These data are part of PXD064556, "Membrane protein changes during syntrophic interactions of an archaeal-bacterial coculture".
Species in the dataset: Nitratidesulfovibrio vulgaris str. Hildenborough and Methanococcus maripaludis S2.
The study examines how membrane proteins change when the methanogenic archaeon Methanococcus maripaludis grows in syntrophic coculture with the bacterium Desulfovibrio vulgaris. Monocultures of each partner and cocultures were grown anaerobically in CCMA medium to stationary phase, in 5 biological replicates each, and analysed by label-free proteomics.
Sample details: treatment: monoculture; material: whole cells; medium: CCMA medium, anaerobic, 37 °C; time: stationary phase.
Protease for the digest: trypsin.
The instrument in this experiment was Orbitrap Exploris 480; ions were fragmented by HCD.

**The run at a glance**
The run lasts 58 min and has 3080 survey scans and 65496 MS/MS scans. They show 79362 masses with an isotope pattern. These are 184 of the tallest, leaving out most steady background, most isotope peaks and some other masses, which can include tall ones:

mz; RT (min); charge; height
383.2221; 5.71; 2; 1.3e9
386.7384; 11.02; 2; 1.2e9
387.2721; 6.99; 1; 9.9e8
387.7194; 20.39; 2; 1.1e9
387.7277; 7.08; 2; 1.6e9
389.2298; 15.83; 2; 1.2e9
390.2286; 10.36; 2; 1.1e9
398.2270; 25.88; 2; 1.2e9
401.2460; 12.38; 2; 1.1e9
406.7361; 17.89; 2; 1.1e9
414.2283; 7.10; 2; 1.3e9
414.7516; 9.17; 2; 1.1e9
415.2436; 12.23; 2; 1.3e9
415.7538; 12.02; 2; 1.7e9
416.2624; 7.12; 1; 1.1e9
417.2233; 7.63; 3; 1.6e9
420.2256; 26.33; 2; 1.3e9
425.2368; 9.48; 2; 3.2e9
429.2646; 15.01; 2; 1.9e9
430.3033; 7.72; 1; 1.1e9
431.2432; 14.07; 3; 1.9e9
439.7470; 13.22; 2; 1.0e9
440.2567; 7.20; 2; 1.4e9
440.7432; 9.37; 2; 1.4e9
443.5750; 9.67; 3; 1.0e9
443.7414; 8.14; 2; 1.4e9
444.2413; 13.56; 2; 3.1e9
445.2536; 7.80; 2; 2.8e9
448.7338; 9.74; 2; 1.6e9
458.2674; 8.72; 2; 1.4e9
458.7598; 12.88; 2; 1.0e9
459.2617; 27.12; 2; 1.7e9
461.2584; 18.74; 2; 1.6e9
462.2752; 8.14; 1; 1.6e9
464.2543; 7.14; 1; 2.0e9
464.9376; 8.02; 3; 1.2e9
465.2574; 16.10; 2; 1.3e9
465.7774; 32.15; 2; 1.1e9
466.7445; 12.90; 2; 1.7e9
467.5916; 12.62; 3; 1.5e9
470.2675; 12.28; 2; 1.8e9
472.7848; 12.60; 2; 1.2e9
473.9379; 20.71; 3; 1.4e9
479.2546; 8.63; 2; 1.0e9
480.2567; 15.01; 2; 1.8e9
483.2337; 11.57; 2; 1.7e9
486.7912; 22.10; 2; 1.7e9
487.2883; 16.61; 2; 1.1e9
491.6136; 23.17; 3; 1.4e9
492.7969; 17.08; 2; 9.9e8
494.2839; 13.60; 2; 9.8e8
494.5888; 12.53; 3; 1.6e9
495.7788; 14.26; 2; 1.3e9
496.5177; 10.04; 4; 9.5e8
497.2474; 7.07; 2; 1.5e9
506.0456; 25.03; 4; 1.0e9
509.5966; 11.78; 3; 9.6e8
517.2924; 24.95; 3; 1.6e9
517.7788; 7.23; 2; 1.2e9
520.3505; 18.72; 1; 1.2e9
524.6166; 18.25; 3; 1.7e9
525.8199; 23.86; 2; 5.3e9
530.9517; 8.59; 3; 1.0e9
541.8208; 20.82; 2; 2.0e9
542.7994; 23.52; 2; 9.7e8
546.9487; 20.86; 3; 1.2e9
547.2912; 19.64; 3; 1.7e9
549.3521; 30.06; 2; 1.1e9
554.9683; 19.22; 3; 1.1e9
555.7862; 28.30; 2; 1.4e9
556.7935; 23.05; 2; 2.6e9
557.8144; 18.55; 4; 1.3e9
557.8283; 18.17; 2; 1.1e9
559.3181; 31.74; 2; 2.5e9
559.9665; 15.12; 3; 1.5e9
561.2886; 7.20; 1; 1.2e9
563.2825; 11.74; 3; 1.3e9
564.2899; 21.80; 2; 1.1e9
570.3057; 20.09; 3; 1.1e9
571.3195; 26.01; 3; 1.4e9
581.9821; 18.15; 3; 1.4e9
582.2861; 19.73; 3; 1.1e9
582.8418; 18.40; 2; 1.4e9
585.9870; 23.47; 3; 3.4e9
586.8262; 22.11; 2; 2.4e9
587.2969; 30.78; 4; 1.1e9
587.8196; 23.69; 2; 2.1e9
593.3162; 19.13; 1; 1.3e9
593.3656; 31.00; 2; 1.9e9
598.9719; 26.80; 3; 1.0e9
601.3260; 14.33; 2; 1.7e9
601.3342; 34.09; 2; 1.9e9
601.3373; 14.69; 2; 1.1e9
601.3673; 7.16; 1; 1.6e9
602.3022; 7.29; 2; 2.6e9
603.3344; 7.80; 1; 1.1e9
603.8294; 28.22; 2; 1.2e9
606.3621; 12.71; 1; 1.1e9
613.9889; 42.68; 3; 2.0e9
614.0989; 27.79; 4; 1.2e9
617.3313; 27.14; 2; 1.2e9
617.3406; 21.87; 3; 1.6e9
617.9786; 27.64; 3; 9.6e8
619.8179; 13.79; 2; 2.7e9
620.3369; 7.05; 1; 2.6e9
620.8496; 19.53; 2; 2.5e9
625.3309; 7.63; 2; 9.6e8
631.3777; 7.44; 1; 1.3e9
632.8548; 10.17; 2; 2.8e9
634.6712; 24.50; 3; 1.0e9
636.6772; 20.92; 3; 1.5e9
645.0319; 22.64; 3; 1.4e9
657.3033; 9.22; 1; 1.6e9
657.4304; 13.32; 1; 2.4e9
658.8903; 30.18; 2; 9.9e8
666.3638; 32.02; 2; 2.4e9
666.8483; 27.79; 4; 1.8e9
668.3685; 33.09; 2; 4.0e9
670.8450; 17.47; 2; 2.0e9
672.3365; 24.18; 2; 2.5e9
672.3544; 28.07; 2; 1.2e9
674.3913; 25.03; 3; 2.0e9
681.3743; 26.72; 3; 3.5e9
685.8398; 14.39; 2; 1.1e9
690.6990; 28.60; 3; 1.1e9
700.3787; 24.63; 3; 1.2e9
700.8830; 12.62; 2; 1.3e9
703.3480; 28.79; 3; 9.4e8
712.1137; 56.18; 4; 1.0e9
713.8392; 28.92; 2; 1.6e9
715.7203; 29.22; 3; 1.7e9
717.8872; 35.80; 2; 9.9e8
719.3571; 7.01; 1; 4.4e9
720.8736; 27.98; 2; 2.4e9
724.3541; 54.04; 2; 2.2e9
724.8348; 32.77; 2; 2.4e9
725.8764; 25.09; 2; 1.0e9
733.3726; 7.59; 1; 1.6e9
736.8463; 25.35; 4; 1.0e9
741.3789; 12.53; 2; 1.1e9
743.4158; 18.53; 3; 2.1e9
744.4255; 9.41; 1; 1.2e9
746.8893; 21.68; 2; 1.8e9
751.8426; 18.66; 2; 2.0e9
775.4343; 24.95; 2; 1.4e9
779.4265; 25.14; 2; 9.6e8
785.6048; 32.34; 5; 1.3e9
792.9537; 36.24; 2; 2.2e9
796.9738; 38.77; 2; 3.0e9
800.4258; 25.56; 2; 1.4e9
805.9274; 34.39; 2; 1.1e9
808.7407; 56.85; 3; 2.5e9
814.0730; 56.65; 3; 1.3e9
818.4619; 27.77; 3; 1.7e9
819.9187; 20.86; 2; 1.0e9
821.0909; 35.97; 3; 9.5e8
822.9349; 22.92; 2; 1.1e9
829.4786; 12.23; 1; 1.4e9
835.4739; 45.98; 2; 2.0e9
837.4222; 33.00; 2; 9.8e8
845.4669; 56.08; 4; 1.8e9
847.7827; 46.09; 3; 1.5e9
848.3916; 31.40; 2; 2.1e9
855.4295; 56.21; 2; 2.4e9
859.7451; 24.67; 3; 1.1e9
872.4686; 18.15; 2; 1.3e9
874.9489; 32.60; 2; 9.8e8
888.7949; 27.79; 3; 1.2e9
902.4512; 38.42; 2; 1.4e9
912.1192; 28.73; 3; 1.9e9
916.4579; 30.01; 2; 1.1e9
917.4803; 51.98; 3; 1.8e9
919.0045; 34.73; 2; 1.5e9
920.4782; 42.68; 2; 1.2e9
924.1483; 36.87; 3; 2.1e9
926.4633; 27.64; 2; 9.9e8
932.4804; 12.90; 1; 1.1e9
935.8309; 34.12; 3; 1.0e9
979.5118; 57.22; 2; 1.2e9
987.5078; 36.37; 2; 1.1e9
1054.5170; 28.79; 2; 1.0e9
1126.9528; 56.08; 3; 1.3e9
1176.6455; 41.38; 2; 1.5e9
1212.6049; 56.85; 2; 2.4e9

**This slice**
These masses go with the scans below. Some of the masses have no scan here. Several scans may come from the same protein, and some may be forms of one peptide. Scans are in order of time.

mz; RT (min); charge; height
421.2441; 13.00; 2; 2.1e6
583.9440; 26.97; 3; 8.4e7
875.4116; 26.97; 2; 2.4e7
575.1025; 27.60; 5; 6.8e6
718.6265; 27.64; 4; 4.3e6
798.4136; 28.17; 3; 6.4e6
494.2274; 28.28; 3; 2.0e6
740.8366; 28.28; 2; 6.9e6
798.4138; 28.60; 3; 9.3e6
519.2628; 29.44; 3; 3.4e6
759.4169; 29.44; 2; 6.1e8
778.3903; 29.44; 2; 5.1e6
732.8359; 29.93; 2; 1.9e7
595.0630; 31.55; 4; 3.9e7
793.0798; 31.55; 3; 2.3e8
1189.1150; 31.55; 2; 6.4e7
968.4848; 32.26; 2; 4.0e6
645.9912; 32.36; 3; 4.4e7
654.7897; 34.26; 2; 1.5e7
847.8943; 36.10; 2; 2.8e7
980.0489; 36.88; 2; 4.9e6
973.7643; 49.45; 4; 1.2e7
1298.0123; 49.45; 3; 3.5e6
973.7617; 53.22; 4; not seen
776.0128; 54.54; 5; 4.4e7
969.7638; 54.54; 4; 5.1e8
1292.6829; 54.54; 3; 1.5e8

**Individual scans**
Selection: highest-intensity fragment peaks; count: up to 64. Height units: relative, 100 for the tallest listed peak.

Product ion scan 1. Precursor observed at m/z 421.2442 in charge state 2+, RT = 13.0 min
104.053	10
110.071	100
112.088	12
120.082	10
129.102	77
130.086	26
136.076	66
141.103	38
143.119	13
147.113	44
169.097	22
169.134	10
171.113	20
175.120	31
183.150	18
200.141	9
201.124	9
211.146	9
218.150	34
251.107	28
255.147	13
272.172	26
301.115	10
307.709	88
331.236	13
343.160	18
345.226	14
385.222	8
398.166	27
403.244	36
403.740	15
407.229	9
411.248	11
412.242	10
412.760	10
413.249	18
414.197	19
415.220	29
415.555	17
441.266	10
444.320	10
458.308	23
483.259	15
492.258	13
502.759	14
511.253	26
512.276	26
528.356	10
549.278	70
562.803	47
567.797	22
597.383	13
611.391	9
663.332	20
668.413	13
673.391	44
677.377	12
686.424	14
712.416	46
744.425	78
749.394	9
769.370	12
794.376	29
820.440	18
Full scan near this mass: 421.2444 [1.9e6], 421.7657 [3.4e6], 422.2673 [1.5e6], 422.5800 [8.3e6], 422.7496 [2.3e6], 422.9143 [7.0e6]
Interpreted peaks:
mz,ion
129.102,y(1)-H2O
130.086,y(1)-NH3
141.103,a(2)
147.113,y(1)
169.097,b(2)
200.141,y(2)-H2O
201.124,y(2)-NH3
218.150,y(2)
255.147,a(3)
301.115,int(AND)
331.236,y(3)
343.160,int(NDL)
398.166,b(4)
412.242,parent-H2O²⁺
414.197,int(ANDL)
444.320,y(4)
483.259,a(5)
511.253,b(5)
673.391,y(6)
744.425,y(7)
Proposed sequence: PANDLIAK
Certainty: 99%

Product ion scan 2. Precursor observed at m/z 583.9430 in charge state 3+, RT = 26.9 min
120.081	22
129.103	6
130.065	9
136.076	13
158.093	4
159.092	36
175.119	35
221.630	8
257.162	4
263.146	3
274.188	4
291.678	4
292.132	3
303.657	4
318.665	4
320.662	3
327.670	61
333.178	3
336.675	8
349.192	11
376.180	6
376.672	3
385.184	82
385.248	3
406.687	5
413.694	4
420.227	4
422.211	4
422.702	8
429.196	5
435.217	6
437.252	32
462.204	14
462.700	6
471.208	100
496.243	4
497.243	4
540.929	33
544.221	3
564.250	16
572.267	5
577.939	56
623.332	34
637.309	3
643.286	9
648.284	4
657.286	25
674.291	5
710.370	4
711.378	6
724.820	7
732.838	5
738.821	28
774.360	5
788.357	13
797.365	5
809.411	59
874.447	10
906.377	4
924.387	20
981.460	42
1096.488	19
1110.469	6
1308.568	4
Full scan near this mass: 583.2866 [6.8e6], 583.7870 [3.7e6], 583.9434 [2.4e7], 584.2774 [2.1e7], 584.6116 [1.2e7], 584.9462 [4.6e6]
Interpreted peaks:
mz,ion
136.076,Y immonium
158.093,y(1)-NH3
159.092,W immonium
175.119,y(1)
221.630,b(3)²⁺
257.162,y(2)-NH3
274.188,y(2)
303.657,y(4)-NH3²⁺
318.665,b(5)-H2O²⁺
327.670,b(5)²⁺
376.180,b(6)-H2O²⁺
376.672,b(6)-NH3²⁺
385.184,b(6)²⁺
413.694,b(7)²⁺
420.227,y(3)-NH3
437.252,y(3)
462.204,b(8)-H2O²⁺
462.700,b(8)-NH3²⁺
471.208,b(8)²⁺
540.929,y(12)³⁺
564.250,b(9)²⁺
577.939,parent-H2O³⁺
623.332,y(4)
637.309,b(5)-NH3
648.284,b(10)-H2O²⁺
657.286,b(10)²⁺
732.838,y(11)²⁺
738.821,b(11)²⁺
788.357,b(12)²⁺
809.411,y(5)
924.387,b(8)-NH3
981.460,y(7)
1096.488,y(8)
1110.469,b(9)-NH3
1308.568,y(10)
Proposed sequence: ERRPDDGDWWYVR
Certainty: 99%
Probable co-eluting peptide: SGFYTIYGEK (2+), giving b(3) 292.132, y(3) 333.178, y(4) 496.243, y(6) 710.370

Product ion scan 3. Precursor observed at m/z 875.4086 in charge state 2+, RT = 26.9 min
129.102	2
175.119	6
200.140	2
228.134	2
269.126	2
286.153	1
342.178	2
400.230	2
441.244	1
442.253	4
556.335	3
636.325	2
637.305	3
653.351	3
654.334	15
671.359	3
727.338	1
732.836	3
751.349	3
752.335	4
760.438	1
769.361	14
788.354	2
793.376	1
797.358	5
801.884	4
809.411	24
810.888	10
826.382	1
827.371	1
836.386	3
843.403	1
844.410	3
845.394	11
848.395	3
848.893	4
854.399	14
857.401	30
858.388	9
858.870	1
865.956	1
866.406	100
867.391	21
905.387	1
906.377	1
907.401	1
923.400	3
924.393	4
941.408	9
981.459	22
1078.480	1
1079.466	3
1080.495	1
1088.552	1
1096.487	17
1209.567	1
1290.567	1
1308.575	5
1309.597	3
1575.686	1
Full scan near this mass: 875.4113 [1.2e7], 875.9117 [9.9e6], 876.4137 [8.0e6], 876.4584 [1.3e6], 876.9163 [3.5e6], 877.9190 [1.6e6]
The same neutral mass as scan 2, in a different charge state and at about the same time. Shared peaks include that scan's b(12)²⁺, y(1), y(5), y(7), y(8), y(10) and y(11)²⁺.
Interpreted peaks:
mz,ion
175.119,y(1)
269.126,b(2)-NH3
286.153,b(2)
442.253,b(3)
636.325,b(5)-H2O
637.305,b(5)-NH3
654.334,b(5)
732.836,y(11)²⁺
751.349,b(6)-H2O
752.335,b(6)-NH3
769.361,b(6)
788.354,b(12)²⁺
801.884,y(12)-H2O²⁺
809.411,y(5)
810.888,y(12)²⁺
826.382,b(7)
866.406,parent-H2O²⁺
923.400,b(8)-H2O
941.408,b(8)
981.459,y(7)
1078.480,y(8)-H2O
1079.466,y(8)-NH3
1096.487,y(8)
1290.567,y(10)-H2O
1308.575,y(10)
Proposed sequence: ERRPDDGDWWYVR
Certainty: 99%

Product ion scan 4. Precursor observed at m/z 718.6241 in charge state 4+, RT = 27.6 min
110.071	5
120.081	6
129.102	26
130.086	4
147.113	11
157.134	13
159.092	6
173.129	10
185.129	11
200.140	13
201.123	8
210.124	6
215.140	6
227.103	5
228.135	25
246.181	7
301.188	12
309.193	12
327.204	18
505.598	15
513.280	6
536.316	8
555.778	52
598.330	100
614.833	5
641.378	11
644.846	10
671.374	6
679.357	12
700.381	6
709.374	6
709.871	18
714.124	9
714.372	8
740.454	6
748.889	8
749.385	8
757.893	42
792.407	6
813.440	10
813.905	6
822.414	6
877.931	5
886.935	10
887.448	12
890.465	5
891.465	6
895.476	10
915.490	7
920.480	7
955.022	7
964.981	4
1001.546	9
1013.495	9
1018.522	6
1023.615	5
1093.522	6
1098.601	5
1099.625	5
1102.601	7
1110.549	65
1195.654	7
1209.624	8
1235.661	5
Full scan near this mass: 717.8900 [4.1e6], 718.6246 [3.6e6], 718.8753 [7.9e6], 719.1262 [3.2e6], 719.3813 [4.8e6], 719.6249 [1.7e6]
Interpreted peaks:
mz,ion
110.071,H immonium
120.081,F immonium
129.102,y(1)-H2O
130.086,y(1)-NH3
147.113,y(1)
157.134,a(2)
159.092,W immonium
185.129,b(2)
505.598,y(13)³⁺
513.280,y(5)
614.833,b(11)²⁺
641.378,y(6)
644.846,y(11)²⁺
679.357,b(12)²⁺
714.124,parent-H2O⁴⁺
714.372,parent-NH3⁴⁺
748.889,y(13)-H2O²⁺
749.385,y(13)-NH3²⁺
757.893,y(13)²⁺
792.407,b(14)²⁺
813.905,y(14)-NH3²⁺
822.414,y(14)²⁺
877.931,y(15)-H2O²⁺
886.935,y(15)²⁺
964.981,y(17)²⁺
1001.546,y(9)
1099.625,b(10)
1102.601,y(10)
Proposed sequence: LAEKLKEMGVEEPEWTNFVKTGAHK
Certainty: 99%

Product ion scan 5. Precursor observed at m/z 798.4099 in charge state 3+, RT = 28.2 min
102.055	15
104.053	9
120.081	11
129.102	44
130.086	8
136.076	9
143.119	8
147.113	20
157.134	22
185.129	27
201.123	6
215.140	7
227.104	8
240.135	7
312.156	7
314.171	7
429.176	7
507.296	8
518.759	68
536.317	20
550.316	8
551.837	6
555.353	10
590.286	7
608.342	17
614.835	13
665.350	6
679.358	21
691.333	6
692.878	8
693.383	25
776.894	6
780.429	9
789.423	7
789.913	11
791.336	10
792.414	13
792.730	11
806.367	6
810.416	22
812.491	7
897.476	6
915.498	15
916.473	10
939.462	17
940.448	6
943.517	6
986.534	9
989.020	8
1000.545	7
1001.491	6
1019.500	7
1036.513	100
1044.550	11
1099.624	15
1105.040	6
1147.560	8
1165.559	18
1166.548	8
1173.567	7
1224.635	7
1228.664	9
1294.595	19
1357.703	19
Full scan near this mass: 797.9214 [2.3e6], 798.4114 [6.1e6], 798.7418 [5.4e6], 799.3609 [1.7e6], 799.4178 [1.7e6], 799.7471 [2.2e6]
Against scan 4, this peptide measures about 478.26 Da lighter. Shared peaks include that scan's b(2), b(10), b(11)²⁺, b(12)²⁺, b(14)²⁺ and y(1). Shifted by that mass, divided by the ion's charge: that scan's y(13)²⁺ to 518.759 (y(8)²⁺ here).
Interpreted peaks:
mz,ion
102.055,E immonium
104.053,M immonium
120.081,F immonium
129.102,y(1)-H2O
130.086,y(1)-NH3
147.113,y(1)
157.134,a(2)
185.129,b(2)
227.104,int(EP)
314.171,b(3)
429.176,int(PEW[Oxidation])
507.296,y(4)
518.759,y(8)²⁺
550.316,b(10)²⁺
555.353,b(5)
608.342,y(5)
614.835,b(11)²⁺
679.358,b(12)²⁺
791.336,int(PEW[Oxidation]TNF)
792.414,b(14)²⁺
792.730,parent-NH3³⁺
810.416,y(6)
812.491,b(7)
939.462,y(7)
943.517,b(8)
1000.545,b(9)
1019.500,y(8)-NH3
1036.513,y(8)
1099.624,b(10)
1105.040,y(18)²⁺
1147.560,y(9)-H2O
1165.559,y(9)
1228.664,b(11)
1294.595,y(10)
1357.703,b(12)
Proposed sequence: LAEKLKEMGVEEPEW[Oxidation]TNFVK
Certainty: 99%

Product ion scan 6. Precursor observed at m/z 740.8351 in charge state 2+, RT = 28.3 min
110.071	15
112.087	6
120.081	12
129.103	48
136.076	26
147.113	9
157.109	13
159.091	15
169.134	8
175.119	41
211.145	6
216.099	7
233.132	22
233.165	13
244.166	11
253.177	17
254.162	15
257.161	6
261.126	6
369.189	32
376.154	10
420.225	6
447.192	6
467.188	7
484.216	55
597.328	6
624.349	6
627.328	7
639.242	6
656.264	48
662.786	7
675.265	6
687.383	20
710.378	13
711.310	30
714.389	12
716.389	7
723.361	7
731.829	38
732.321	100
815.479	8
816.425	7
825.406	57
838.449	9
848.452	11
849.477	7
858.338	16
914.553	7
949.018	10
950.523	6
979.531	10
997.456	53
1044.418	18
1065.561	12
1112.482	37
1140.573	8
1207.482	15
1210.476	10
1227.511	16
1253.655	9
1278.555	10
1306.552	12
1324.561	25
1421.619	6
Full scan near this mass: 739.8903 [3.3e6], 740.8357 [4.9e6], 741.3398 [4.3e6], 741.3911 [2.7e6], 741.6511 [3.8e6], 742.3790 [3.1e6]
Interpreted peaks:
mz,ion
112.087,R-NH3 immonium
136.076,Y immonium
157.109,y(1)-H2O
159.091,W immonium
175.119,y(1)
254.162,b(2)
257.161,y(2)-NH3
369.189,b(3)
420.225,y(3)-NH3
467.188,b(4)-NH3
484.216,b(4)
639.242,b(6)-NH3
656.264,b(6)
662.786,y(10)²⁺
731.829,parent-H2O²⁺
732.321,parent-NH3²⁺
825.406,y(5)
858.338,b(7)
997.456,y(7)
1044.418,b(8)
1112.482,y(8)
1207.482,b(9)
1210.476,y(9)-NH3
1227.511,y(9)
1278.555,a(10)
1306.552,b(10)
1324.561,y(10)
Proposed sequence: RPDDGDW[Oxidation]WYVR
Certainty: 90%

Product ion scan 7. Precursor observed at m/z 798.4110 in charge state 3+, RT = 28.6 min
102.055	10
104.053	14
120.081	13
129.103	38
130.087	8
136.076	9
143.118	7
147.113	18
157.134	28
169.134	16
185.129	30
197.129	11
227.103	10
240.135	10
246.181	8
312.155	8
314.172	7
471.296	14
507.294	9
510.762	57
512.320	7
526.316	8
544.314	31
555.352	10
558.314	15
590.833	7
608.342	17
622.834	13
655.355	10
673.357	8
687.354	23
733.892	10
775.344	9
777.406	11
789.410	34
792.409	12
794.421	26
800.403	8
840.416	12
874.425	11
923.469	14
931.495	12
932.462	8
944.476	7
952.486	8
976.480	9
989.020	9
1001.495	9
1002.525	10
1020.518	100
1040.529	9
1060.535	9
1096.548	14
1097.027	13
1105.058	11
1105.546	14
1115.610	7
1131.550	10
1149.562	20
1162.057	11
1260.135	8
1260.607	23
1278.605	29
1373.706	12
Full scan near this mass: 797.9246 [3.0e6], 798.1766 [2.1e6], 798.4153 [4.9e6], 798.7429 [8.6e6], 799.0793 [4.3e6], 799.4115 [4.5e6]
The same precursor as scan 5 and at about the same time. A modification may sit on another residue here, which would move the fragments between the two sites. Shared peaks include scan 5's b(2), b(3), b(5), y(1), y(4), y(5) and y(18)²⁺.
Interpreted peaks:
mz,ion
102.055,E immonium
104.053,M immonium
120.081,F immonium
129.103,y(1)-H2O
130.087,y(1)-NH3
147.113,y(1)
157.134,a(2)
185.129,b(2)
197.129,y(3)²⁺
227.103,int(EP)
246.181,y(2)
314.172,b(3)
507.294,y(4)
510.762,y(8)²⁺
555.352,b(5)
558.314,b(10)²⁺
608.342,y(5)
622.834,b(11)²⁺
687.354,b(12)²⁺
775.344,int(PEWTNF)
792.409,parent-H2O³⁺
794.421,y(6)
800.403,b(14)²⁺
923.469,y(7)
944.476,y(16)-CH4SO²⁺
976.480,y(16)²⁺
1020.518,y(8)
1040.529,y(17)²⁺
1105.058,y(18)²⁺
1115.610,b(10)
1131.550,y(9)-H2O
1149.562,y(9)
1278.605,y(10)
1373.706,b(12)
Proposed sequence: LAEKLKEM[Oxidation]GVEEPEWTNFVK
Certainty: 99%

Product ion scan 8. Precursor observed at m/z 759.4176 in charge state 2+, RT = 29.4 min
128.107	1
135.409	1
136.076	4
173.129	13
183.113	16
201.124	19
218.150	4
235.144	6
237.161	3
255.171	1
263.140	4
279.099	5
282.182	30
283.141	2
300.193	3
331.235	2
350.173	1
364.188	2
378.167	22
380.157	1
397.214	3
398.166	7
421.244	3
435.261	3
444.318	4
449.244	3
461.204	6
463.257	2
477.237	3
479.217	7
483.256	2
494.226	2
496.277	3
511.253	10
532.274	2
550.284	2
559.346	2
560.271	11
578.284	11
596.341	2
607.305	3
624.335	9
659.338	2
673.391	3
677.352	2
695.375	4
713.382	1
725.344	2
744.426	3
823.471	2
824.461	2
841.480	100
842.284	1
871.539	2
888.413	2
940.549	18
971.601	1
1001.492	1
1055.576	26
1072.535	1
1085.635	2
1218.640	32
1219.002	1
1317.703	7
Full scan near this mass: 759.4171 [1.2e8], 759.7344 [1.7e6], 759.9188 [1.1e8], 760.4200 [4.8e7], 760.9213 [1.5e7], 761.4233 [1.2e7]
Relative to scan 1, the neutral mass is about 676.35 Da heavier. The peaks in common include that scan's y(2), y(3), y(4), y(6) and y(7).
Interpreted peaks:
mz,ion
136.076,Y immonium
173.129,a(2)
183.113,b(2)-H2O
201.124,b(2)
218.150,y(2)
235.144,int(VY-CO)
263.140,int(VY)
279.099,int(YD)
282.182,b(3)-H2O
283.141,int(PAN)
300.193,b(3)
331.235,y(3)
364.188,int(TVY)
378.167,int(VYD)
398.166,int(PAND)
421.244,y(8)²⁺
435.261,a(4)
444.318,y(4)
463.257,b(4)
477.237,int(VYDV)
479.217,int(TVYD)
511.253,int(PANDL)
559.346,y(5)
560.271,b(5)-H2O
578.284,b(5)
624.335,int(PANDLI)
659.338,b(6)-H2O
673.391,y(6)
677.352,b(6)
744.426,y(7)
823.471,y(8)-H2O
824.461,y(8)-NH3
841.480,y(8)
940.549,y(9)
1055.576,y(10)
1218.640,y(11)
1317.703,y(12)
Proposed sequence: VTVYDVPANDLIAK
Certainty: 99%

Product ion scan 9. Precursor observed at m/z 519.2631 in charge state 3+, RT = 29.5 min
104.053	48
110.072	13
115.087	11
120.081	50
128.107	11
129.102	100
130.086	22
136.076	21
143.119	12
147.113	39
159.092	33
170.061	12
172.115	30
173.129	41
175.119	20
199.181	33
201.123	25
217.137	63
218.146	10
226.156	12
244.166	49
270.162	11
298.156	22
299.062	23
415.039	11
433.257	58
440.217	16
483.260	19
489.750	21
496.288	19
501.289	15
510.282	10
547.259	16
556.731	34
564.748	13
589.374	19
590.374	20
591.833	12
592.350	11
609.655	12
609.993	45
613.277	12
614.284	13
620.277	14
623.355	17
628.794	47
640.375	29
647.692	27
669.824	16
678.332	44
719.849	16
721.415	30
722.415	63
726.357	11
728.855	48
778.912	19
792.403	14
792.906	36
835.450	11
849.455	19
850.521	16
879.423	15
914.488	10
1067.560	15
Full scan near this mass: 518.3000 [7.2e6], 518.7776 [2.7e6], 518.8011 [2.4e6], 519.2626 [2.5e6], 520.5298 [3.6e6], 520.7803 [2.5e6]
Compared with scan 8, this peptide measures about 37.95 Da heavier. The peaks in common include scan 8's b(2) and y(2). Moved by the same mass, divided by the ion's charge: that scan's y(8) to 879.423, y(8)²⁺ to 440.217.
Interpreted peaks:
mz,ion
129.102,y(1)-H2O
130.086,y(1)-NH3
136.076,Y immonium
147.113,y(1)
173.129,a(2)
201.123,b(2)
218.146,y(2)
440.217,y(8)²⁺
489.750,y(9)²⁺
547.259,y(10)²⁺
620.277,y(11)-NH3²⁺
628.794,y(11)²⁺
669.824,y(12)-NH3²⁺
678.332,y(12)²⁺
719.849,y(13)-H2O²⁺
728.855,y(13)²⁺
879.423,y(8)
Proposed sequence: VTVYDVPANDLIAK plus a calcium ion in place of two protons (+37.947 Da), site not determined
Certainty: 90%

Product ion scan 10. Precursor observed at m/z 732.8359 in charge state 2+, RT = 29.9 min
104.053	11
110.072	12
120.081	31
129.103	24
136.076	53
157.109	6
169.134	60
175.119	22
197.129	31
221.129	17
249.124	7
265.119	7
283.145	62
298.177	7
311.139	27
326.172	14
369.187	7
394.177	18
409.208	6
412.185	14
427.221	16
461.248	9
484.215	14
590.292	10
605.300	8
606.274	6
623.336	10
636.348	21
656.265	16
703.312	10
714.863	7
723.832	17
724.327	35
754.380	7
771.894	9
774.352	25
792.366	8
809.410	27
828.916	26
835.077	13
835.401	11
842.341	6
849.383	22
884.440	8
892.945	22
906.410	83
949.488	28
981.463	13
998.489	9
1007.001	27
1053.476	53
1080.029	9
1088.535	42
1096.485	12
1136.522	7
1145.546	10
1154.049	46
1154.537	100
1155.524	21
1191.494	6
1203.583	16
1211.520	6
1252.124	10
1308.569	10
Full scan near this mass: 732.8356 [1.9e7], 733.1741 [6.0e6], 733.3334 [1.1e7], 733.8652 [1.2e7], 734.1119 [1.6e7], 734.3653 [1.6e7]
Relative to scan 6, this peptide measures about 16.00 Da lighter. Shared peaks include scan 6's b(3), b(4), b(6) and y(1). Moved by the same mass: scan 6's b(7) to 842.341, b(9) to 1191.494, y(5) to 809.410, y(7) to 981.463, y(8) to 1096.485.
Interpreted peaks:
mz,ion
136.076,Y immonium
157.109,y(1)-H2O
175.119,y(1)
369.187,b(3)
484.215,b(4)
623.336,y(4)
656.265,b(6)
723.832,parent-H2O²⁺
724.327,parent-NH3²⁺
809.410,y(5)
842.341,b(7)
981.463,y(7)
1096.485,y(8)
1191.494,b(9)
1211.520,y(9)
1308.569,y(10)
Proposed sequence: RPDDGDWWYVR
Certainty: 99%

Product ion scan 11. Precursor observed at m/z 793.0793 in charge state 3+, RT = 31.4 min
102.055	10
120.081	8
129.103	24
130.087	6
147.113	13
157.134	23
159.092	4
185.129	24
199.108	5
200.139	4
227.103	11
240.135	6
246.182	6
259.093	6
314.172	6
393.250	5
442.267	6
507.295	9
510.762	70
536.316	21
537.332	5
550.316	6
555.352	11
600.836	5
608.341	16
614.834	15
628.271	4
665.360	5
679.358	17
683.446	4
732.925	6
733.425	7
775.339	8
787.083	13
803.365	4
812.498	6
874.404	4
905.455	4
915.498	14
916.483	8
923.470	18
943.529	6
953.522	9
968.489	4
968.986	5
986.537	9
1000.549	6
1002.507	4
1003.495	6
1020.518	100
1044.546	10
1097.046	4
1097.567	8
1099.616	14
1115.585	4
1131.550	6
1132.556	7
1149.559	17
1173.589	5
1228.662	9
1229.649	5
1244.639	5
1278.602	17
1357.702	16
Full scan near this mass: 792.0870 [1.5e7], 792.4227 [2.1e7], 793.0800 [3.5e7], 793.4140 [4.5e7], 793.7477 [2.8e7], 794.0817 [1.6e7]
Relative to scan 5, this peptide measures about 15.99 Da lighter. Recurring here: that scan's b(10)²⁺, b(11), b(11)²⁺, b(12), b(12)²⁺, y(1), y(4) and y(5). Shifted by that mass, divided by the ion's charge: that scan's y(7) to 923.470, y(8) to 1020.518, y(8)²⁺ to 510.762, y(9) to 1149.559, y(10) to 1278.602.
Interpreted peaks:
mz,ion
102.055,E immonium
120.081,F immonium
129.103,y(1)-H2O
130.087,y(1)-NH3
147.113,y(1)
157.134,a(2)
159.092,W immonium
185.129,b(2)
199.108,int(EP-CO)
227.103,int(EP)
246.182,y(2)
259.093,int(EE)
314.172,b(3)
393.250,y(3)
442.267,b(4)
507.295,y(4)
510.762,y(8)²⁺
550.316,b(10)²⁺
555.352,b(5)
608.341,y(5)
614.834,b(11)²⁺
628.271,int(PEWTN)
679.358,b(12)²⁺
683.446,b(6)
775.339,int(PEWTNF)
787.083,parent-H2O³⁺
812.498,b(7)
905.455,y(7)-H2O
923.470,y(7)
943.529,b(8)
968.489,y(16)²⁺
968.986,y(16)²⁺ isotope
1000.549,b(9)
1002.507,y(8)-H2O
1003.495,y(8)-NH3
1020.518,y(8)
1097.046,y(18)²⁺
1099.616,b(10)
1131.550,y(9)-H2O
1132.556,y(19)²⁺
1149.559,y(9)
1228.662,b(11)
1278.602,y(10)
1357.702,b(12)
Proposed sequence: LAEKLKEMGVEEPEWTNFVK
Certainty: 99%

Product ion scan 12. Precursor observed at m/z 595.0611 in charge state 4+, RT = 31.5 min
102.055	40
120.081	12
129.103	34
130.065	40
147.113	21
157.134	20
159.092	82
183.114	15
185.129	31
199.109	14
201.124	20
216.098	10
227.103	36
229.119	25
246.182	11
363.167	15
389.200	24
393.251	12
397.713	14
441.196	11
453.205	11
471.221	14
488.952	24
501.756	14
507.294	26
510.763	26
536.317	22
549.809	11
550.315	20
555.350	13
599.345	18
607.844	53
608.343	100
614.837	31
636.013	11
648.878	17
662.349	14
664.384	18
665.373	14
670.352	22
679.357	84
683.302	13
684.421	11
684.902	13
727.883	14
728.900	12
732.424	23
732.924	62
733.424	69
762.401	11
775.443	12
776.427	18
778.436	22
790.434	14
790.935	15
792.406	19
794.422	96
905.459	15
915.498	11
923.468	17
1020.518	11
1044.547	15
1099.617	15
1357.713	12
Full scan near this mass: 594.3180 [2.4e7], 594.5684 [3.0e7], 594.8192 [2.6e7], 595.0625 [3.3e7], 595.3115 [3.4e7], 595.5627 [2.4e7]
Same neutral mass as scan 11, at another charge and at about the same time. The peaks in common include that scan's y(1), y(2), y(3), y(4), y(5), y(7), y(8) and y(8)²⁺.
Interpreted peaks:
mz,ion
102.055,E immonium
120.081,F immonium
129.103,y(1)-H2O
147.113,y(1)
157.134,a(2)
159.092,W immonium
185.129,b(2)
199.109,int(EP-CO)
201.124,int(VE-CO)
216.098,int(TN)
227.103,int(EP)
229.119,int(VE)
246.182,y(2)
363.167,int(TNF)
389.200,y(6)-NH3²⁺
393.251,y(3)
397.713,y(6)²⁺
501.756,y(8)-H2O²⁺
507.294,y(4)
510.763,y(8)²⁺
550.315,b(10)²⁺
555.350,b(5)
608.343,y(5)
614.837,b(11)²⁺
670.352,b(12)-H2O²⁺
679.357,b(12)²⁺
727.883,b(13)²⁺
792.406,b(14)²⁺
794.422,y(6)
905.459,y(7)-H2O
923.468,y(7)
1020.518,y(8)
1099.617,b(10)
1357.713,b(12)
Proposed sequence: LAEKLKEMGVEEPEWTNFVK
Certainty: 99%

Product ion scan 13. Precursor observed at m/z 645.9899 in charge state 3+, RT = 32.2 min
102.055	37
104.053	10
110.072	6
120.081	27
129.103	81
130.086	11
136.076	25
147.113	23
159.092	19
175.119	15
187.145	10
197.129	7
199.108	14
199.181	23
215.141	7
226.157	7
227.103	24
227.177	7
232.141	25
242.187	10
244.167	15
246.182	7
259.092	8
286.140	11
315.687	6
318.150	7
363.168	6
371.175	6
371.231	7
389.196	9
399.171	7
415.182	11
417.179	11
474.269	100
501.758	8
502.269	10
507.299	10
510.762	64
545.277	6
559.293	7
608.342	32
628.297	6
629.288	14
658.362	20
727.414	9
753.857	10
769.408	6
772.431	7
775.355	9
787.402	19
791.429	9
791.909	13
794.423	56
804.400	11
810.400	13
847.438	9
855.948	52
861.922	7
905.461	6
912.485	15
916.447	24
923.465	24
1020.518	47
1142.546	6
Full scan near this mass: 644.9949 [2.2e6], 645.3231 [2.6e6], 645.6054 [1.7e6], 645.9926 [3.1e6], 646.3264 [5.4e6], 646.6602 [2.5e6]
Against scan 12, this peptide measures about 441.27 Da lighter. Recurring here: scan 12's y(1), y(2), y(4), y(5), y(6), y(7), y(8) and y(8)²⁺. Moved by the same mass: that scan's b(10) to 658.362 (b(6) here), b(12) to 916.447 (b(8) here).
Interpreted peaks:
mz,ion
102.055,E immonium
104.053,M immonium
120.081,F immonium
129.103,y(1)-H2O
130.086,y(1)-NH3
147.113,y(1)
159.092,W immonium
197.129,y(3)²⁺
199.108,int(EP-CO)
227.103,int(EP)
242.187,b(2)
246.182,y(2)
259.092,int(EE)
286.140,int(GVE)
363.168,int(TNF)
371.231,b(3)
415.182,int(GVEE)
417.179,int(EWT)
501.758,y(8)-H2O²⁺
502.269,b(4)
507.299,y(4)
510.762,y(8)²⁺
559.293,b(5)
608.342,y(5)
658.362,b(6)
787.402,b(7)
794.423,y(6)
905.461,y(7)-H2O
916.447,b(8)
923.465,y(7)
1020.518,y(8)
1142.546,b(10)
Proposed sequence: LKEMGVEEPEWTNFVK
Certainty: 99%

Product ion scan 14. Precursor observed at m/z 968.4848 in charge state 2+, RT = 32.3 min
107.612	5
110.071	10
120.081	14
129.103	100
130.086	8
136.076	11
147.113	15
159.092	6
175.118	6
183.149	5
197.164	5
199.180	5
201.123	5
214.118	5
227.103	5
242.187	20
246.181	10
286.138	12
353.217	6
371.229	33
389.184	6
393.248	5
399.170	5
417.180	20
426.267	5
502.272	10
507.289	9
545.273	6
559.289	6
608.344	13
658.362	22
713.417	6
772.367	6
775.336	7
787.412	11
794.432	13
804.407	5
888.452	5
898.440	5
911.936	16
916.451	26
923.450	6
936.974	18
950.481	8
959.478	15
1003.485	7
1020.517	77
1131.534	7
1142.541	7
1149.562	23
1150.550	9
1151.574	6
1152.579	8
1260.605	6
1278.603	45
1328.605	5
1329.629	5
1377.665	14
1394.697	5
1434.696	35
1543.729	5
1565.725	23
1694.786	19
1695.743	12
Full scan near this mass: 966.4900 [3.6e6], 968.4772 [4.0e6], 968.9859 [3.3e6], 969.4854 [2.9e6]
The same neutral mass as scan 13, in a different charge state and at about the same time. Recurring here: that scan's b(10), y(1), y(2), y(4), y(5), y(6), y(7) and y(8).
Interpreted peaks:
mz,ion
120.081,F immonium
129.103,y(1)-H2O
130.086,y(1)-NH3
147.113,y(1)
159.092,W immonium
227.103,int(EP)
242.187,b(2)
246.181,y(2)
286.138,int(GVE)
353.217,b(3)-H2O
371.229,b(3)
389.184,int(KEM)
393.248,y(3)
399.170,int(EWT-H2O)
417.180,int(EWT)
502.272,b(4)
507.289,y(4)
559.289,b(5)
608.344,y(5)
658.362,b(6)
772.367,b(13)²⁺
787.412,b(7)
794.432,y(6)
888.452,a(8)
898.440,b(8)-H2O
911.936,y(15)²⁺
916.451,b(8)
923.450,y(7)
959.478,parent-H2O²⁺
1003.485,y(8)-NH3
1020.517,y(8)
1131.534,y(9)-H2O
1142.541,b(10)
1149.562,y(9)
1260.605,y(10)-H2O
1278.603,y(10)
1328.605,b(11)
1377.665,y(11)
1434.696,y(12)
1543.729,b(13)
1565.725,y(13)
1694.786,y(14)
Proposed sequence: LKEMGVEEPEWTNFVK
Certainty: 99%

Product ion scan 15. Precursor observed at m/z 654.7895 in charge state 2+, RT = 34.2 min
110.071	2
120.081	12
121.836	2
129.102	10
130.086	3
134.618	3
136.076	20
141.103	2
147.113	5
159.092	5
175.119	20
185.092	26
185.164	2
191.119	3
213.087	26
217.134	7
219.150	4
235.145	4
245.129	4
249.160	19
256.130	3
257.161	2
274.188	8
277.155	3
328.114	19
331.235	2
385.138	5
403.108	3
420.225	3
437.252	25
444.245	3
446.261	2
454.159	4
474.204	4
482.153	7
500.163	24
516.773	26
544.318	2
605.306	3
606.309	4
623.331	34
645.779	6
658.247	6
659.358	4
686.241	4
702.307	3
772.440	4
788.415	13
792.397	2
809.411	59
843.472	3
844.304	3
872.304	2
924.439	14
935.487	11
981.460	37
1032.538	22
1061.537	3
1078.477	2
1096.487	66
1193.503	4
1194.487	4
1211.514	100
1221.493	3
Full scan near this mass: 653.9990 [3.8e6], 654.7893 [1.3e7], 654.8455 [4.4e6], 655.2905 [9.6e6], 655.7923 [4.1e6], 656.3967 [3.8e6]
Compared with scan 10, this peptide measures about 156.09 Da lighter. The peaks in common include that scan's y(1), y(4), y(5), y(7), y(8) and y(9). Moved by the same mass: scan 10's b(3) to 213.087 (b(2) here), b(4) to 328.114 (b(3) here), b(6) to 500.163 (b(5) here), b(7) to 686.241 (b(6) here).
Interpreted peaks:
mz,ion
136.076,Y immonium
159.092,W immonium
175.119,y(1)
185.092,a(2)
213.087,b(2)
257.161,y(2)-NH3
274.188,y(2)
328.114,b(3)
385.138,b(4)
403.108,int(DDGD)
420.225,y(3)-NH3
437.252,y(3)
482.153,b(5)-H2O
500.163,b(5)
606.309,y(4)-NH3
623.331,y(4)
645.779,parent-H2O²⁺
658.247,a(6)
686.241,b(6)
809.411,y(5)
924.439,y(6)
981.460,y(7)
1078.477,y(8)-H2O
1096.487,y(8)
1193.503,y(9)-H2O
1194.487,y(9)-NH3
1211.514,y(9)
Proposed sequence: PDDGDWWYVR
Certainty: 99%

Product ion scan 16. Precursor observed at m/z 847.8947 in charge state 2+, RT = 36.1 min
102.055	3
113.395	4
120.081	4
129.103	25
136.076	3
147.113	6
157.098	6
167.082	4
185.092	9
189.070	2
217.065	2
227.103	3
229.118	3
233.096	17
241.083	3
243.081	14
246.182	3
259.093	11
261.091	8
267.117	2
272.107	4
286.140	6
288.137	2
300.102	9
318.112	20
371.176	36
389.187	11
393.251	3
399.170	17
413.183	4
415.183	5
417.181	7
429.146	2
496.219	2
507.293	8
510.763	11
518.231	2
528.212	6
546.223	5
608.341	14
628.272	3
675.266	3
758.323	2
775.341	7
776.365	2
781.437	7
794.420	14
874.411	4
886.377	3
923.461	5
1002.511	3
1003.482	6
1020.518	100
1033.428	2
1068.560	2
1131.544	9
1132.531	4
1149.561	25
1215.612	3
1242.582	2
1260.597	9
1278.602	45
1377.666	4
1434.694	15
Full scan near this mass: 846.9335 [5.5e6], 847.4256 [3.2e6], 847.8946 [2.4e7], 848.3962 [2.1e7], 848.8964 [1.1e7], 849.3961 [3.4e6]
Against scan 13, this peptide measures about 241.17 Da lighter. The peaks in common include that scan's y(1), y(2), y(4), y(5), y(6), y(7), y(8) and y(8)²⁺. Shifted by that mass: scan 13's b(4) to 261.091 (b(2) here), b(5) to 318.112 (b(3) here), b(6) to 417.181 (b(4) here), b(7) to 546.223 (b(5) here), b(8) to 675.266 (b(6) here).
Interpreted peaks:
mz,ion
102.055,a(1)
120.081,F immonium
129.103,y(1)-H2O
147.113,y(1)
157.098,int(GV)
189.070,int(MG)
227.103,int(EP)
229.118,int(VE)
233.096,a(2)
241.083,int(EE-H2O)
243.081,b(2)-H2O
246.182,y(2)
259.093,int(EE)
261.091,b(2)
286.140,int(GVE)
288.137,int(WT)
300.102,b(3)-H2O
318.112,b(3)
389.187,a(4)
393.251,y(3)
399.170,b(4)-H2O
413.183,int(PEW)
415.183,int(GVEE)
417.181,b(4)
507.293,y(4)
510.763,y(8)²⁺
518.231,a(5)
528.212,b(5)-H2O
546.223,b(5)
608.341,y(5)
628.272,int(PEWTN)
675.266,b(6)
775.341,int(PEWTNF)
794.420,y(6)
923.461,y(7)
1002.511,y(8)-H2O
1003.482,y(8)-NH3
1020.518,y(8)
1131.544,y(9)-H2O
1132.531,y(9)-NH3
1149.561,y(9)
1260.597,y(10)-H2O
1278.602,y(10)
1377.666,y(11)
1434.694,y(12)
Proposed sequence: EMGVEEPEWTNFVK
Certainty: 99%

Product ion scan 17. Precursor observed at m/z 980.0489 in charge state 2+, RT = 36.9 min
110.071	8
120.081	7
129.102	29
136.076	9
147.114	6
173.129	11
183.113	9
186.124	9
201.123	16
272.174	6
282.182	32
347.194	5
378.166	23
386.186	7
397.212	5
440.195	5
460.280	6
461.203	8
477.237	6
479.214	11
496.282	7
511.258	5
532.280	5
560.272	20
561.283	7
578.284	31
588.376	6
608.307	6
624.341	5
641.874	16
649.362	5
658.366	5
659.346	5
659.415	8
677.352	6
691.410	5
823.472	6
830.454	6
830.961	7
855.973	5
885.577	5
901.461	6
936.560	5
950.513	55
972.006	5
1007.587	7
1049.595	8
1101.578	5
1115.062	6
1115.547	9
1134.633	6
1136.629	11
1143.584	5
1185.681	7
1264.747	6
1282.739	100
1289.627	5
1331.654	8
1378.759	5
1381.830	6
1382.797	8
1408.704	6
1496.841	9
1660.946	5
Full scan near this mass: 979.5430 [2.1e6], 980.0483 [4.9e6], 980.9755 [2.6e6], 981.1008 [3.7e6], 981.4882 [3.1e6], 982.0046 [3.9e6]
Relative to scan 8, this peptide measures about 441.26 Da heavier. Shared peaks include scan 8's b(2), b(5) and b(6). Shifted by that mass, divided by the ion's charge: scan 8's y(2) to 659.415 (y(6) here), y(4) to 885.577 (y(8) here), y(7) to 1185.681 (y(11) here), y(8) to 1282.739 (y(12) here), y(8)²⁺ to 641.874 (y(12)²⁺ here).
Interpreted peaks:
mz,ion
129.102,y(1)-H2O
136.076,Y immonium
147.114,y(1)
173.129,a(2)
183.113,b(2)-H2O
201.123,b(2)
282.182,b(3)-H2O
347.194,y(3)
378.166,int(VYD)
460.280,y(4)
477.237,int(VYDV)
479.214,int(TVYD)
560.272,b(5)-H2O
578.284,b(5)
588.376,y(5)
624.341,int(PANDLI)
641.874,y(12)²⁺
649.362,a(6)
659.346,b(6)-H2O
659.415,y(6)
677.352,b(6)
691.410,y(13)²⁺
830.454,y(15)²⁺
830.961,y(15)²⁺ isotope
885.577,y(8)
1185.681,y(11)
1264.747,y(12)-H2O
1282.739,y(12)
1381.830,y(13)
1496.841,y(14)
Proposed sequence: VTVYDVPANDLIAKLAEK
Certainty: 99%

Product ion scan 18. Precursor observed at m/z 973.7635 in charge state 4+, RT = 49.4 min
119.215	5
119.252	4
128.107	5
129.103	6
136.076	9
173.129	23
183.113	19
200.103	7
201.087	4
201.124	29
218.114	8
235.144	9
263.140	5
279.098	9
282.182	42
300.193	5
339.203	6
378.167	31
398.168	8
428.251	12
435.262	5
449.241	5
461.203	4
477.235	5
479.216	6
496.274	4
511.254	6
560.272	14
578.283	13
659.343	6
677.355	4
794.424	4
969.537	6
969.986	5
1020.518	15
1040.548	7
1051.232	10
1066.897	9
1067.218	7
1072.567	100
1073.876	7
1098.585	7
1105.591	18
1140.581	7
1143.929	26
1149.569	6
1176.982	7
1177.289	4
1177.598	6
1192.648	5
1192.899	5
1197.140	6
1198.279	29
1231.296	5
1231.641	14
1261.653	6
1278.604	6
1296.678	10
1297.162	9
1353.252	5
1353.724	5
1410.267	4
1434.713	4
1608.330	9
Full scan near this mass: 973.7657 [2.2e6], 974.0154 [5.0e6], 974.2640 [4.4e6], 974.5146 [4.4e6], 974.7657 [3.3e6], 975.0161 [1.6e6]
Compared with scan 7, the neutral mass is about 1498.81 Da heavier. Shared peaks include that scan's y(6), y(8), y(9) and y(10).
Interpreted peaks:
mz,ion
129.103,y(1)-H2O
136.076,Y immonium
173.129,a(2)
183.113,b(2)-H2O
201.087,int(AE)
201.124,b(2)
235.144,int(VY-CO)
263.140,int(VY)
279.098,int(YD)
282.182,b(3)-H2O
300.193,b(3)
378.167,int(VYD)
398.168,int(PAND)
477.235,int(VYDV)
479.216,int(TVYD)
511.254,int(PANDL)
560.272,b(5)-H2O
578.283,b(5)
659.343,b(6)-H2O
677.355,b(6)
794.424,y(6)
1020.518,y(8)
1072.567,y(28)³⁺
1105.591,y(29)³⁺
1140.581,y(19)²⁺
1143.929,y(30)³⁺
1149.569,y(9)
1198.279,y(31)³⁺
1231.296,y(32)³⁺
1231.641,y(32)³⁺ isotope
1278.604,y(10)
1296.678,y(22)²⁺
1353.724,b(13)-H2O
1434.713,y(12)
1608.330,y(28)²⁺
Proposed sequence: VTVYDVPANDLIAKLAEKLKEM[Oxidation]GVEEPEWTNFVK
Certainty: 90%

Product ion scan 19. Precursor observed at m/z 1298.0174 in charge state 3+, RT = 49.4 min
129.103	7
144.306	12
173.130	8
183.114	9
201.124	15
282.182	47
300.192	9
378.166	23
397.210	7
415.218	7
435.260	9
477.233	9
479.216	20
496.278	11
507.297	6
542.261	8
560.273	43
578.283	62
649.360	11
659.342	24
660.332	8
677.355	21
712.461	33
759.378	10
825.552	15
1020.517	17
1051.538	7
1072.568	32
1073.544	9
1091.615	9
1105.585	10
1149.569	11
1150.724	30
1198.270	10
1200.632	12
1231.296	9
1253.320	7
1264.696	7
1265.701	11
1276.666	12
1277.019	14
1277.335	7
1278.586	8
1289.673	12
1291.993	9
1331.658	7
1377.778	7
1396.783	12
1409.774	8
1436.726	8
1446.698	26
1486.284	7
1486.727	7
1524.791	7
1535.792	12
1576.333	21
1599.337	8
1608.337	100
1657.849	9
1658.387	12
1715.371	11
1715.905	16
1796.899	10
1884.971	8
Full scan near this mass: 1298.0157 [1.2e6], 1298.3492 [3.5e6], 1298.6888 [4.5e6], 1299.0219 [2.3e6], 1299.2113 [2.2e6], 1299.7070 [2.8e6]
Same neutral mass as scan 18, in a different charge state and at about the same time. Shared peaks include that scan's b(3), b(5), b(6), y(8), y(9), y(10), y(28)²⁺ and y(32)³⁺.
Interpreted peaks:
mz,ion
129.103,y(1)-H2O
173.130,a(2)
183.114,b(2)-H2O
201.124,b(2)
282.182,b(3)-H2O
300.192,b(3)
378.166,int(VYD)
477.233,int(VYDV)
479.216,int(TVYD)
507.297,y(4)
560.273,b(5)-H2O
578.283,b(5)
649.360,a(6)
659.342,b(6)-H2O
677.355,b(6)
1020.517,y(8)
1091.615,b(20)²⁺
1149.569,y(9)
1231.296,y(32)³⁺
1278.586,y(10)
1291.993,parent-H2O³⁺
1409.774,y(24)²⁺
1436.726,b(26)²⁺
1576.333,y(28)-CH4SO²⁺
1599.337,y(28)-H2O²⁺
1608.337,y(28)²⁺
1657.849,y(29)²⁺
1715.371,y(30)²⁺
1796.899,y(31)²⁺
Proposed sequence: VTVYDVPANDLIAKLAEKLKEM[Oxidation]GVEEPEWTNFVK
Certainty: 90%
Probable co-eluting peptide: TAIEMNVVDKVMDPIDIPLEIIK (2+), giving b(4) 415.218, y(6) 712.461, b(11) 1200.632, y(12) 1396.783, b(13) 1446.698

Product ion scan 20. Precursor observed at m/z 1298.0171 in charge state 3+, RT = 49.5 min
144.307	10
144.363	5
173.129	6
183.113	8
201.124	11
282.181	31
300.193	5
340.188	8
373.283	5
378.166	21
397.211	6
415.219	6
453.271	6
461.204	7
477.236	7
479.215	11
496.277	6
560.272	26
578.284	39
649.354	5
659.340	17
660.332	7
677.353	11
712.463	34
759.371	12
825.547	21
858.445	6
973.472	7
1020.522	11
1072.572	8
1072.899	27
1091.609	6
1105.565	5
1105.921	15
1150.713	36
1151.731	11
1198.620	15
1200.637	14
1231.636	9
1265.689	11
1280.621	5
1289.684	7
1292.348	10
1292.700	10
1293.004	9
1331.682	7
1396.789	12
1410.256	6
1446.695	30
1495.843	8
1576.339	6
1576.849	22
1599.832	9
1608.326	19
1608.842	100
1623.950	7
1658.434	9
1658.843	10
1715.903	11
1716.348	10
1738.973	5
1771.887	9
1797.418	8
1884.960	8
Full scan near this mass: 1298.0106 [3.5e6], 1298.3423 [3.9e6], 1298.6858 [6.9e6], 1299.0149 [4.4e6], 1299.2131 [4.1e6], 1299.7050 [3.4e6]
The same precursor as scan 19 and at about the same time. Recurring here: scan 19's b(2), b(3), b(5), b(6) and y(8).
Interpreted peaks:
mz,ion
173.129,a(2)
183.113,b(2)-H2O
201.124,b(2)
282.181,b(3)-H2O
300.193,b(3)
378.166,int(VYD)
477.236,int(VYDV)
479.215,int(TVYD)
560.272,b(5)-H2O
578.284,b(5)
649.354,a(6)
659.340,b(6)-H2O
677.353,b(6)
1020.522,y(8)
1292.348,parent-NH3³⁺
1599.832,y(28)-NH3²⁺
Proposed sequence: VTVYDVPANDLIAKLAEKLKEM[Oxidation]GVEEPEWTNFVK
Certainty: 60%
Probable co-eluting peptide: TAIEMNVVDKVMDPIDIPLEIIK (2+), giving y(3) 373.283, b(4) 415.219, y(6) 712.463, b(7) 759.371, y(7) 825.547, b(8) 858.445, b(9) 973.472, y(10) 1150.713, b(11) 1200.637, b(12) 1331.682, y(12) 1396.789, b(13) 1446.695, y(13) 1495.843, y(14) 1623.950, y(15) 1738.973, b(17) 1884.960

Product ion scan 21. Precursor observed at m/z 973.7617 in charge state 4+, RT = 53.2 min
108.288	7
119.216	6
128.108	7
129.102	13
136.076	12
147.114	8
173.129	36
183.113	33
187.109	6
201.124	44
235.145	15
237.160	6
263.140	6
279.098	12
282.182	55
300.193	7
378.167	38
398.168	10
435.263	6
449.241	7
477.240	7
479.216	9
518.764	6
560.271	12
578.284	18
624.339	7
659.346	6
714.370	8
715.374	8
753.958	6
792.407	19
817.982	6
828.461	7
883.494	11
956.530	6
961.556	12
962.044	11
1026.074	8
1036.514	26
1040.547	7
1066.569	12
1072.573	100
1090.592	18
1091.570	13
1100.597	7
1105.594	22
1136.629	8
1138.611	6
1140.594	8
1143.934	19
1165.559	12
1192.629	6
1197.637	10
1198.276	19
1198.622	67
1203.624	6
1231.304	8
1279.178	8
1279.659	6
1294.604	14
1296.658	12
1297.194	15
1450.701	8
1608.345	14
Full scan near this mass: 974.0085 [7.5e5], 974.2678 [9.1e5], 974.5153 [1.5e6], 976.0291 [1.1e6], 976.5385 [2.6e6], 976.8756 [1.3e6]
Same precursor as scan 18, but 4 min later. A modification may sit on another residue here, which would move the fragments between the two sites. The peaks in common include that scan's b(5), y(22)²⁺, y(28)²⁺, y(28)³⁺, y(29)³⁺, y(30)³⁺, y(31)³⁺ and y(32)³⁺.
Interpreted peaks:
mz,ion
129.102,y(1)-H2O
136.076,Y immonium
147.114,y(1)
173.129,a(2)
183.113,b(2)-H2O
201.124,b(2)
235.145,int(VY-CO)
263.140,int(VY)
279.098,int(YD)
282.182,b(3)-H2O
300.193,b(3)
378.167,int(VYD)
398.168,int(PAND)
477.240,int(VYDV)
479.216,int(TVYD)
518.764,y(8)²⁺
560.271,b(5)-H2O
578.284,b(5)
624.339,int(PANDLI)
659.346,b(6)-H2O
792.407,y(6)-H2O
962.044,b(18)-H2O²⁺
1036.514,y(8)
1040.547,y(17)²⁺
1072.573,y(28)³⁺
1105.594,y(29)³⁺
1143.934,y(30)³⁺
1165.559,y(9)
1198.276,y(31)³⁺
1231.304,y(32)³⁺
1294.604,y(10)
1296.658,y(22)²⁺
1450.701,y(12)
1608.345,y(28)²⁺
Proposed sequence: VTVYDVPANDLIAKLAEKLKEMGVEEPEW[Oxidation]TNFVK
Certainty: 85%

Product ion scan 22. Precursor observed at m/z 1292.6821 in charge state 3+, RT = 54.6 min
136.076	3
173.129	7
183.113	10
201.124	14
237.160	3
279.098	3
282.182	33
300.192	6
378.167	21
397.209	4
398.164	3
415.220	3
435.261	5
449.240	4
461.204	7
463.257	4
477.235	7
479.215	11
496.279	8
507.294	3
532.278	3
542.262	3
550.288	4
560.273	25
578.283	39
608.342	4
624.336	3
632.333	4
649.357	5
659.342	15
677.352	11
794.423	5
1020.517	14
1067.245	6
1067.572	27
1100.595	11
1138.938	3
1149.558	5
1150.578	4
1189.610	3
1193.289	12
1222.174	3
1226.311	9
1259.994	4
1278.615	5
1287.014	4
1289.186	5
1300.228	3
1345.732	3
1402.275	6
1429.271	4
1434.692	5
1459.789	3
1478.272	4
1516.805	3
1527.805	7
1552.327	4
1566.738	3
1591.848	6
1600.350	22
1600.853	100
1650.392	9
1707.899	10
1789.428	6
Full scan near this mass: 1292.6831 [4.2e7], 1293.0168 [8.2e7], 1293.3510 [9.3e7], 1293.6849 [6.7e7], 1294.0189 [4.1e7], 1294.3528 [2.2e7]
Compared with scan 21, this peptide measures about 15.99 Da lighter. Recurring here: scan 21's b(2), b(3) and b(5). Shifted by that mass, divided by the ion's charge: that scan's y(8) to 1020.517, y(9) to 1149.558, y(12) to 1434.692, y(28)²⁺ to 1600.350.
Interpreted peaks:
mz,ion
136.076,Y immonium
173.129,a(2)
183.113,b(2)-H2O
201.124,b(2)
279.098,int(YD)
282.182,b(3)-H2O
300.192,b(3)
378.167,int(VYD)
435.261,a(4)
463.257,b(4)
477.235,int(VYDV)
479.215,int(TVYD)
507.294,y(4)
550.288,a(5)
560.273,b(5)-H2O
578.283,b(5)
608.342,y(5)
624.336,int(PANDLI)
649.357,a(6)
659.342,b(6)-H2O
677.352,b(6)
794.423,y(6)
1020.517,y(8)
1149.558,y(9)
1287.014,parent-NH3³⁺
1434.692,y(12)
1600.350,y(28)²⁺
Proposed sequence: VTVYDVPANDLIAKLAEKLKEMGVEEPEWTNFVK
Certainty: 90%

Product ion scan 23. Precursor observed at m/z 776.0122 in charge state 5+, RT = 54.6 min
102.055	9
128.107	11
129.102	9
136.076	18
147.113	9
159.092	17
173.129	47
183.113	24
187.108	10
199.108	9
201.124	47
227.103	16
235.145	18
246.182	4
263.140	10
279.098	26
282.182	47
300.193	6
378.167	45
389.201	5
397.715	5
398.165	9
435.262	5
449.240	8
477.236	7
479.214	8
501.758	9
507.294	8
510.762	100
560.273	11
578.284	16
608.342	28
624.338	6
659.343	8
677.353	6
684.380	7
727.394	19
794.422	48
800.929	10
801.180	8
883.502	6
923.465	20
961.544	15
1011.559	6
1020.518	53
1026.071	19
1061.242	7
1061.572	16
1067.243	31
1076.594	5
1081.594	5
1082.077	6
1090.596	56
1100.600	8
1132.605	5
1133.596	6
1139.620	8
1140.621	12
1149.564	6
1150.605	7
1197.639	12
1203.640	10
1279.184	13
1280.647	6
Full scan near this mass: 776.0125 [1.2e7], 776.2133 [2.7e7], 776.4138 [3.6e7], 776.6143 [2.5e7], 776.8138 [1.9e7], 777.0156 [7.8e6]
Same neutral mass as scan 22, at another charge and at about the same time. Recurring here: that scan's b(3), b(5), b(6), y(4), y(5), y(6), y(8) and y(9).
Interpreted peaks:
mz,ion
102.055,E immonium
129.102,y(1)-H2O
136.076,Y immonium
147.113,y(1)
159.092,W immonium
173.129,a(2)
183.113,b(2)-H2O
199.108,int(EP-CO)
201.124,b(2)
227.103,int(EP)
235.145,int(VY-CO)
246.182,y(2)
263.140,int(VY)
279.098,int(YD)
282.182,b(3)-H2O
300.193,b(3)
378.167,int(VYD)
389.201,y(6)-NH3²⁺
397.715,y(6)²⁺
398.165,int(PAND)
477.236,int(VYDV)
479.214,int(TVYD)
501.758,y(8)-H2O²⁺
507.294,y(4)
510.762,y(8)²⁺
560.273,b(5)-H2O
578.284,b(5)
608.342,y(5)
624.338,int(PANDLI)
659.343,b(6)-H2O
677.353,b(6)
794.422,y(6)
923.465,y(7)
1020.518,y(8)
1149.564,y(9)
Proposed sequence: VTVYDVPANDLIAKLAEKLKEMGVEEPEWTNFVK
Certainty: 90%

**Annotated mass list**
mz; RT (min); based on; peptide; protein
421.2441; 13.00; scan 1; PANDLIAK; rps19e
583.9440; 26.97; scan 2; ERRPDDGDWWYVR; rps19e
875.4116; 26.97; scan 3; ERRPDDGDWWYVR; rps19e
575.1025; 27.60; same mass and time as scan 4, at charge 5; LAEKLKEMGVEEPEWTNFVKTGAHK; rps19e
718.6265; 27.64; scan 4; LAEKLKEMGVEEPEWTNFVKTGAHK; rps19e
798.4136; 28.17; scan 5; LAEKLKEMGVEEPEW[Oxidation]TNFVK; rps19e
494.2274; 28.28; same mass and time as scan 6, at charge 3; RPDDGDW[Oxidation]WYVR; rps19e
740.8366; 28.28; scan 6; RPDDGDW[Oxidation]WYVR; rps19e
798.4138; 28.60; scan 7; LAEKLKEM[Oxidation]GVEEPEWTNFVK; rps19e
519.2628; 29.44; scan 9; VTVYDVPANDLIAK plus a calcium ion in place of two protons (+37.947 Da), site not determined; rps19e
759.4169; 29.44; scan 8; VTVYDVPANDLIAK; rps19e
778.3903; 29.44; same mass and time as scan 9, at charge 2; VTVYDVPANDLIAK with a calcium ion in place of two protons (+37.947 Da); the site is not settled; rps19e
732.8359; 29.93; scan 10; RPDDGDWWYVR; rps19e
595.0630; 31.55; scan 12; LAEKLKEMGVEEPEWTNFVK; rps19e
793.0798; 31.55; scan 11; LAEKLKEMGVEEPEWTNFVK; rps19e
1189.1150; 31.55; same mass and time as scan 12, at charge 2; LAEKLKEMGVEEPEWTNFVK; rps19e
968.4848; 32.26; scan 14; LKEMGVEEPEWTNFVK; rps19e
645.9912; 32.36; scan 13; LKEMGVEEPEWTNFVK; rps19e
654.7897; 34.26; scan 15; PDDGDWWYVR; rps19e
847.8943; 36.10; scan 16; EMGVEEPEWTNFVK; rps19e
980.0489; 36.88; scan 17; VTVYDVPANDLIAKLAEK; rps19e
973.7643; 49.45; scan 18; VTVYDVPANDLIAKLAEKLKEM[Oxidation]GVEEPEWTNFVK; rps19e
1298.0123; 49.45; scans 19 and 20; VTVYDVPANDLIAKLAEKLKEM[Oxidation]GVEEPEWTNFVK; rps19e
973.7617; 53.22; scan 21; VTVYDVPANDLIAKLAEKLKEMGVEEPEW[Oxidation]TNFVK; rps19e
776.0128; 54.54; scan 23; VTVYDVPANDLIAKLAEKLKEMGVEEPEWTNFVK; rps19e
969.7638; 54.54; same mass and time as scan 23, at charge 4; VTVYDVPANDLIAKLAEKLKEMGVEEPEWTNFVK; rps19e
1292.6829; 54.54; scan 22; VTVYDVPANDLIAKLAEKLKEMGVEEPEWTNFVK; rps19e

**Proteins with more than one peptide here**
- Scans 1, 2, 3, 4, 5, 6, 7, 8, 9, 10, 11, 12, 13, 14, 15, 16, 17, 18, 19, 21, 22 and 23: 11 peptides of Small ribosomal subunit protein eS19 (rps19e, Q6M0W2). These scans cover residues 2-53 of its 141 residues. Scan 20 may belong here too.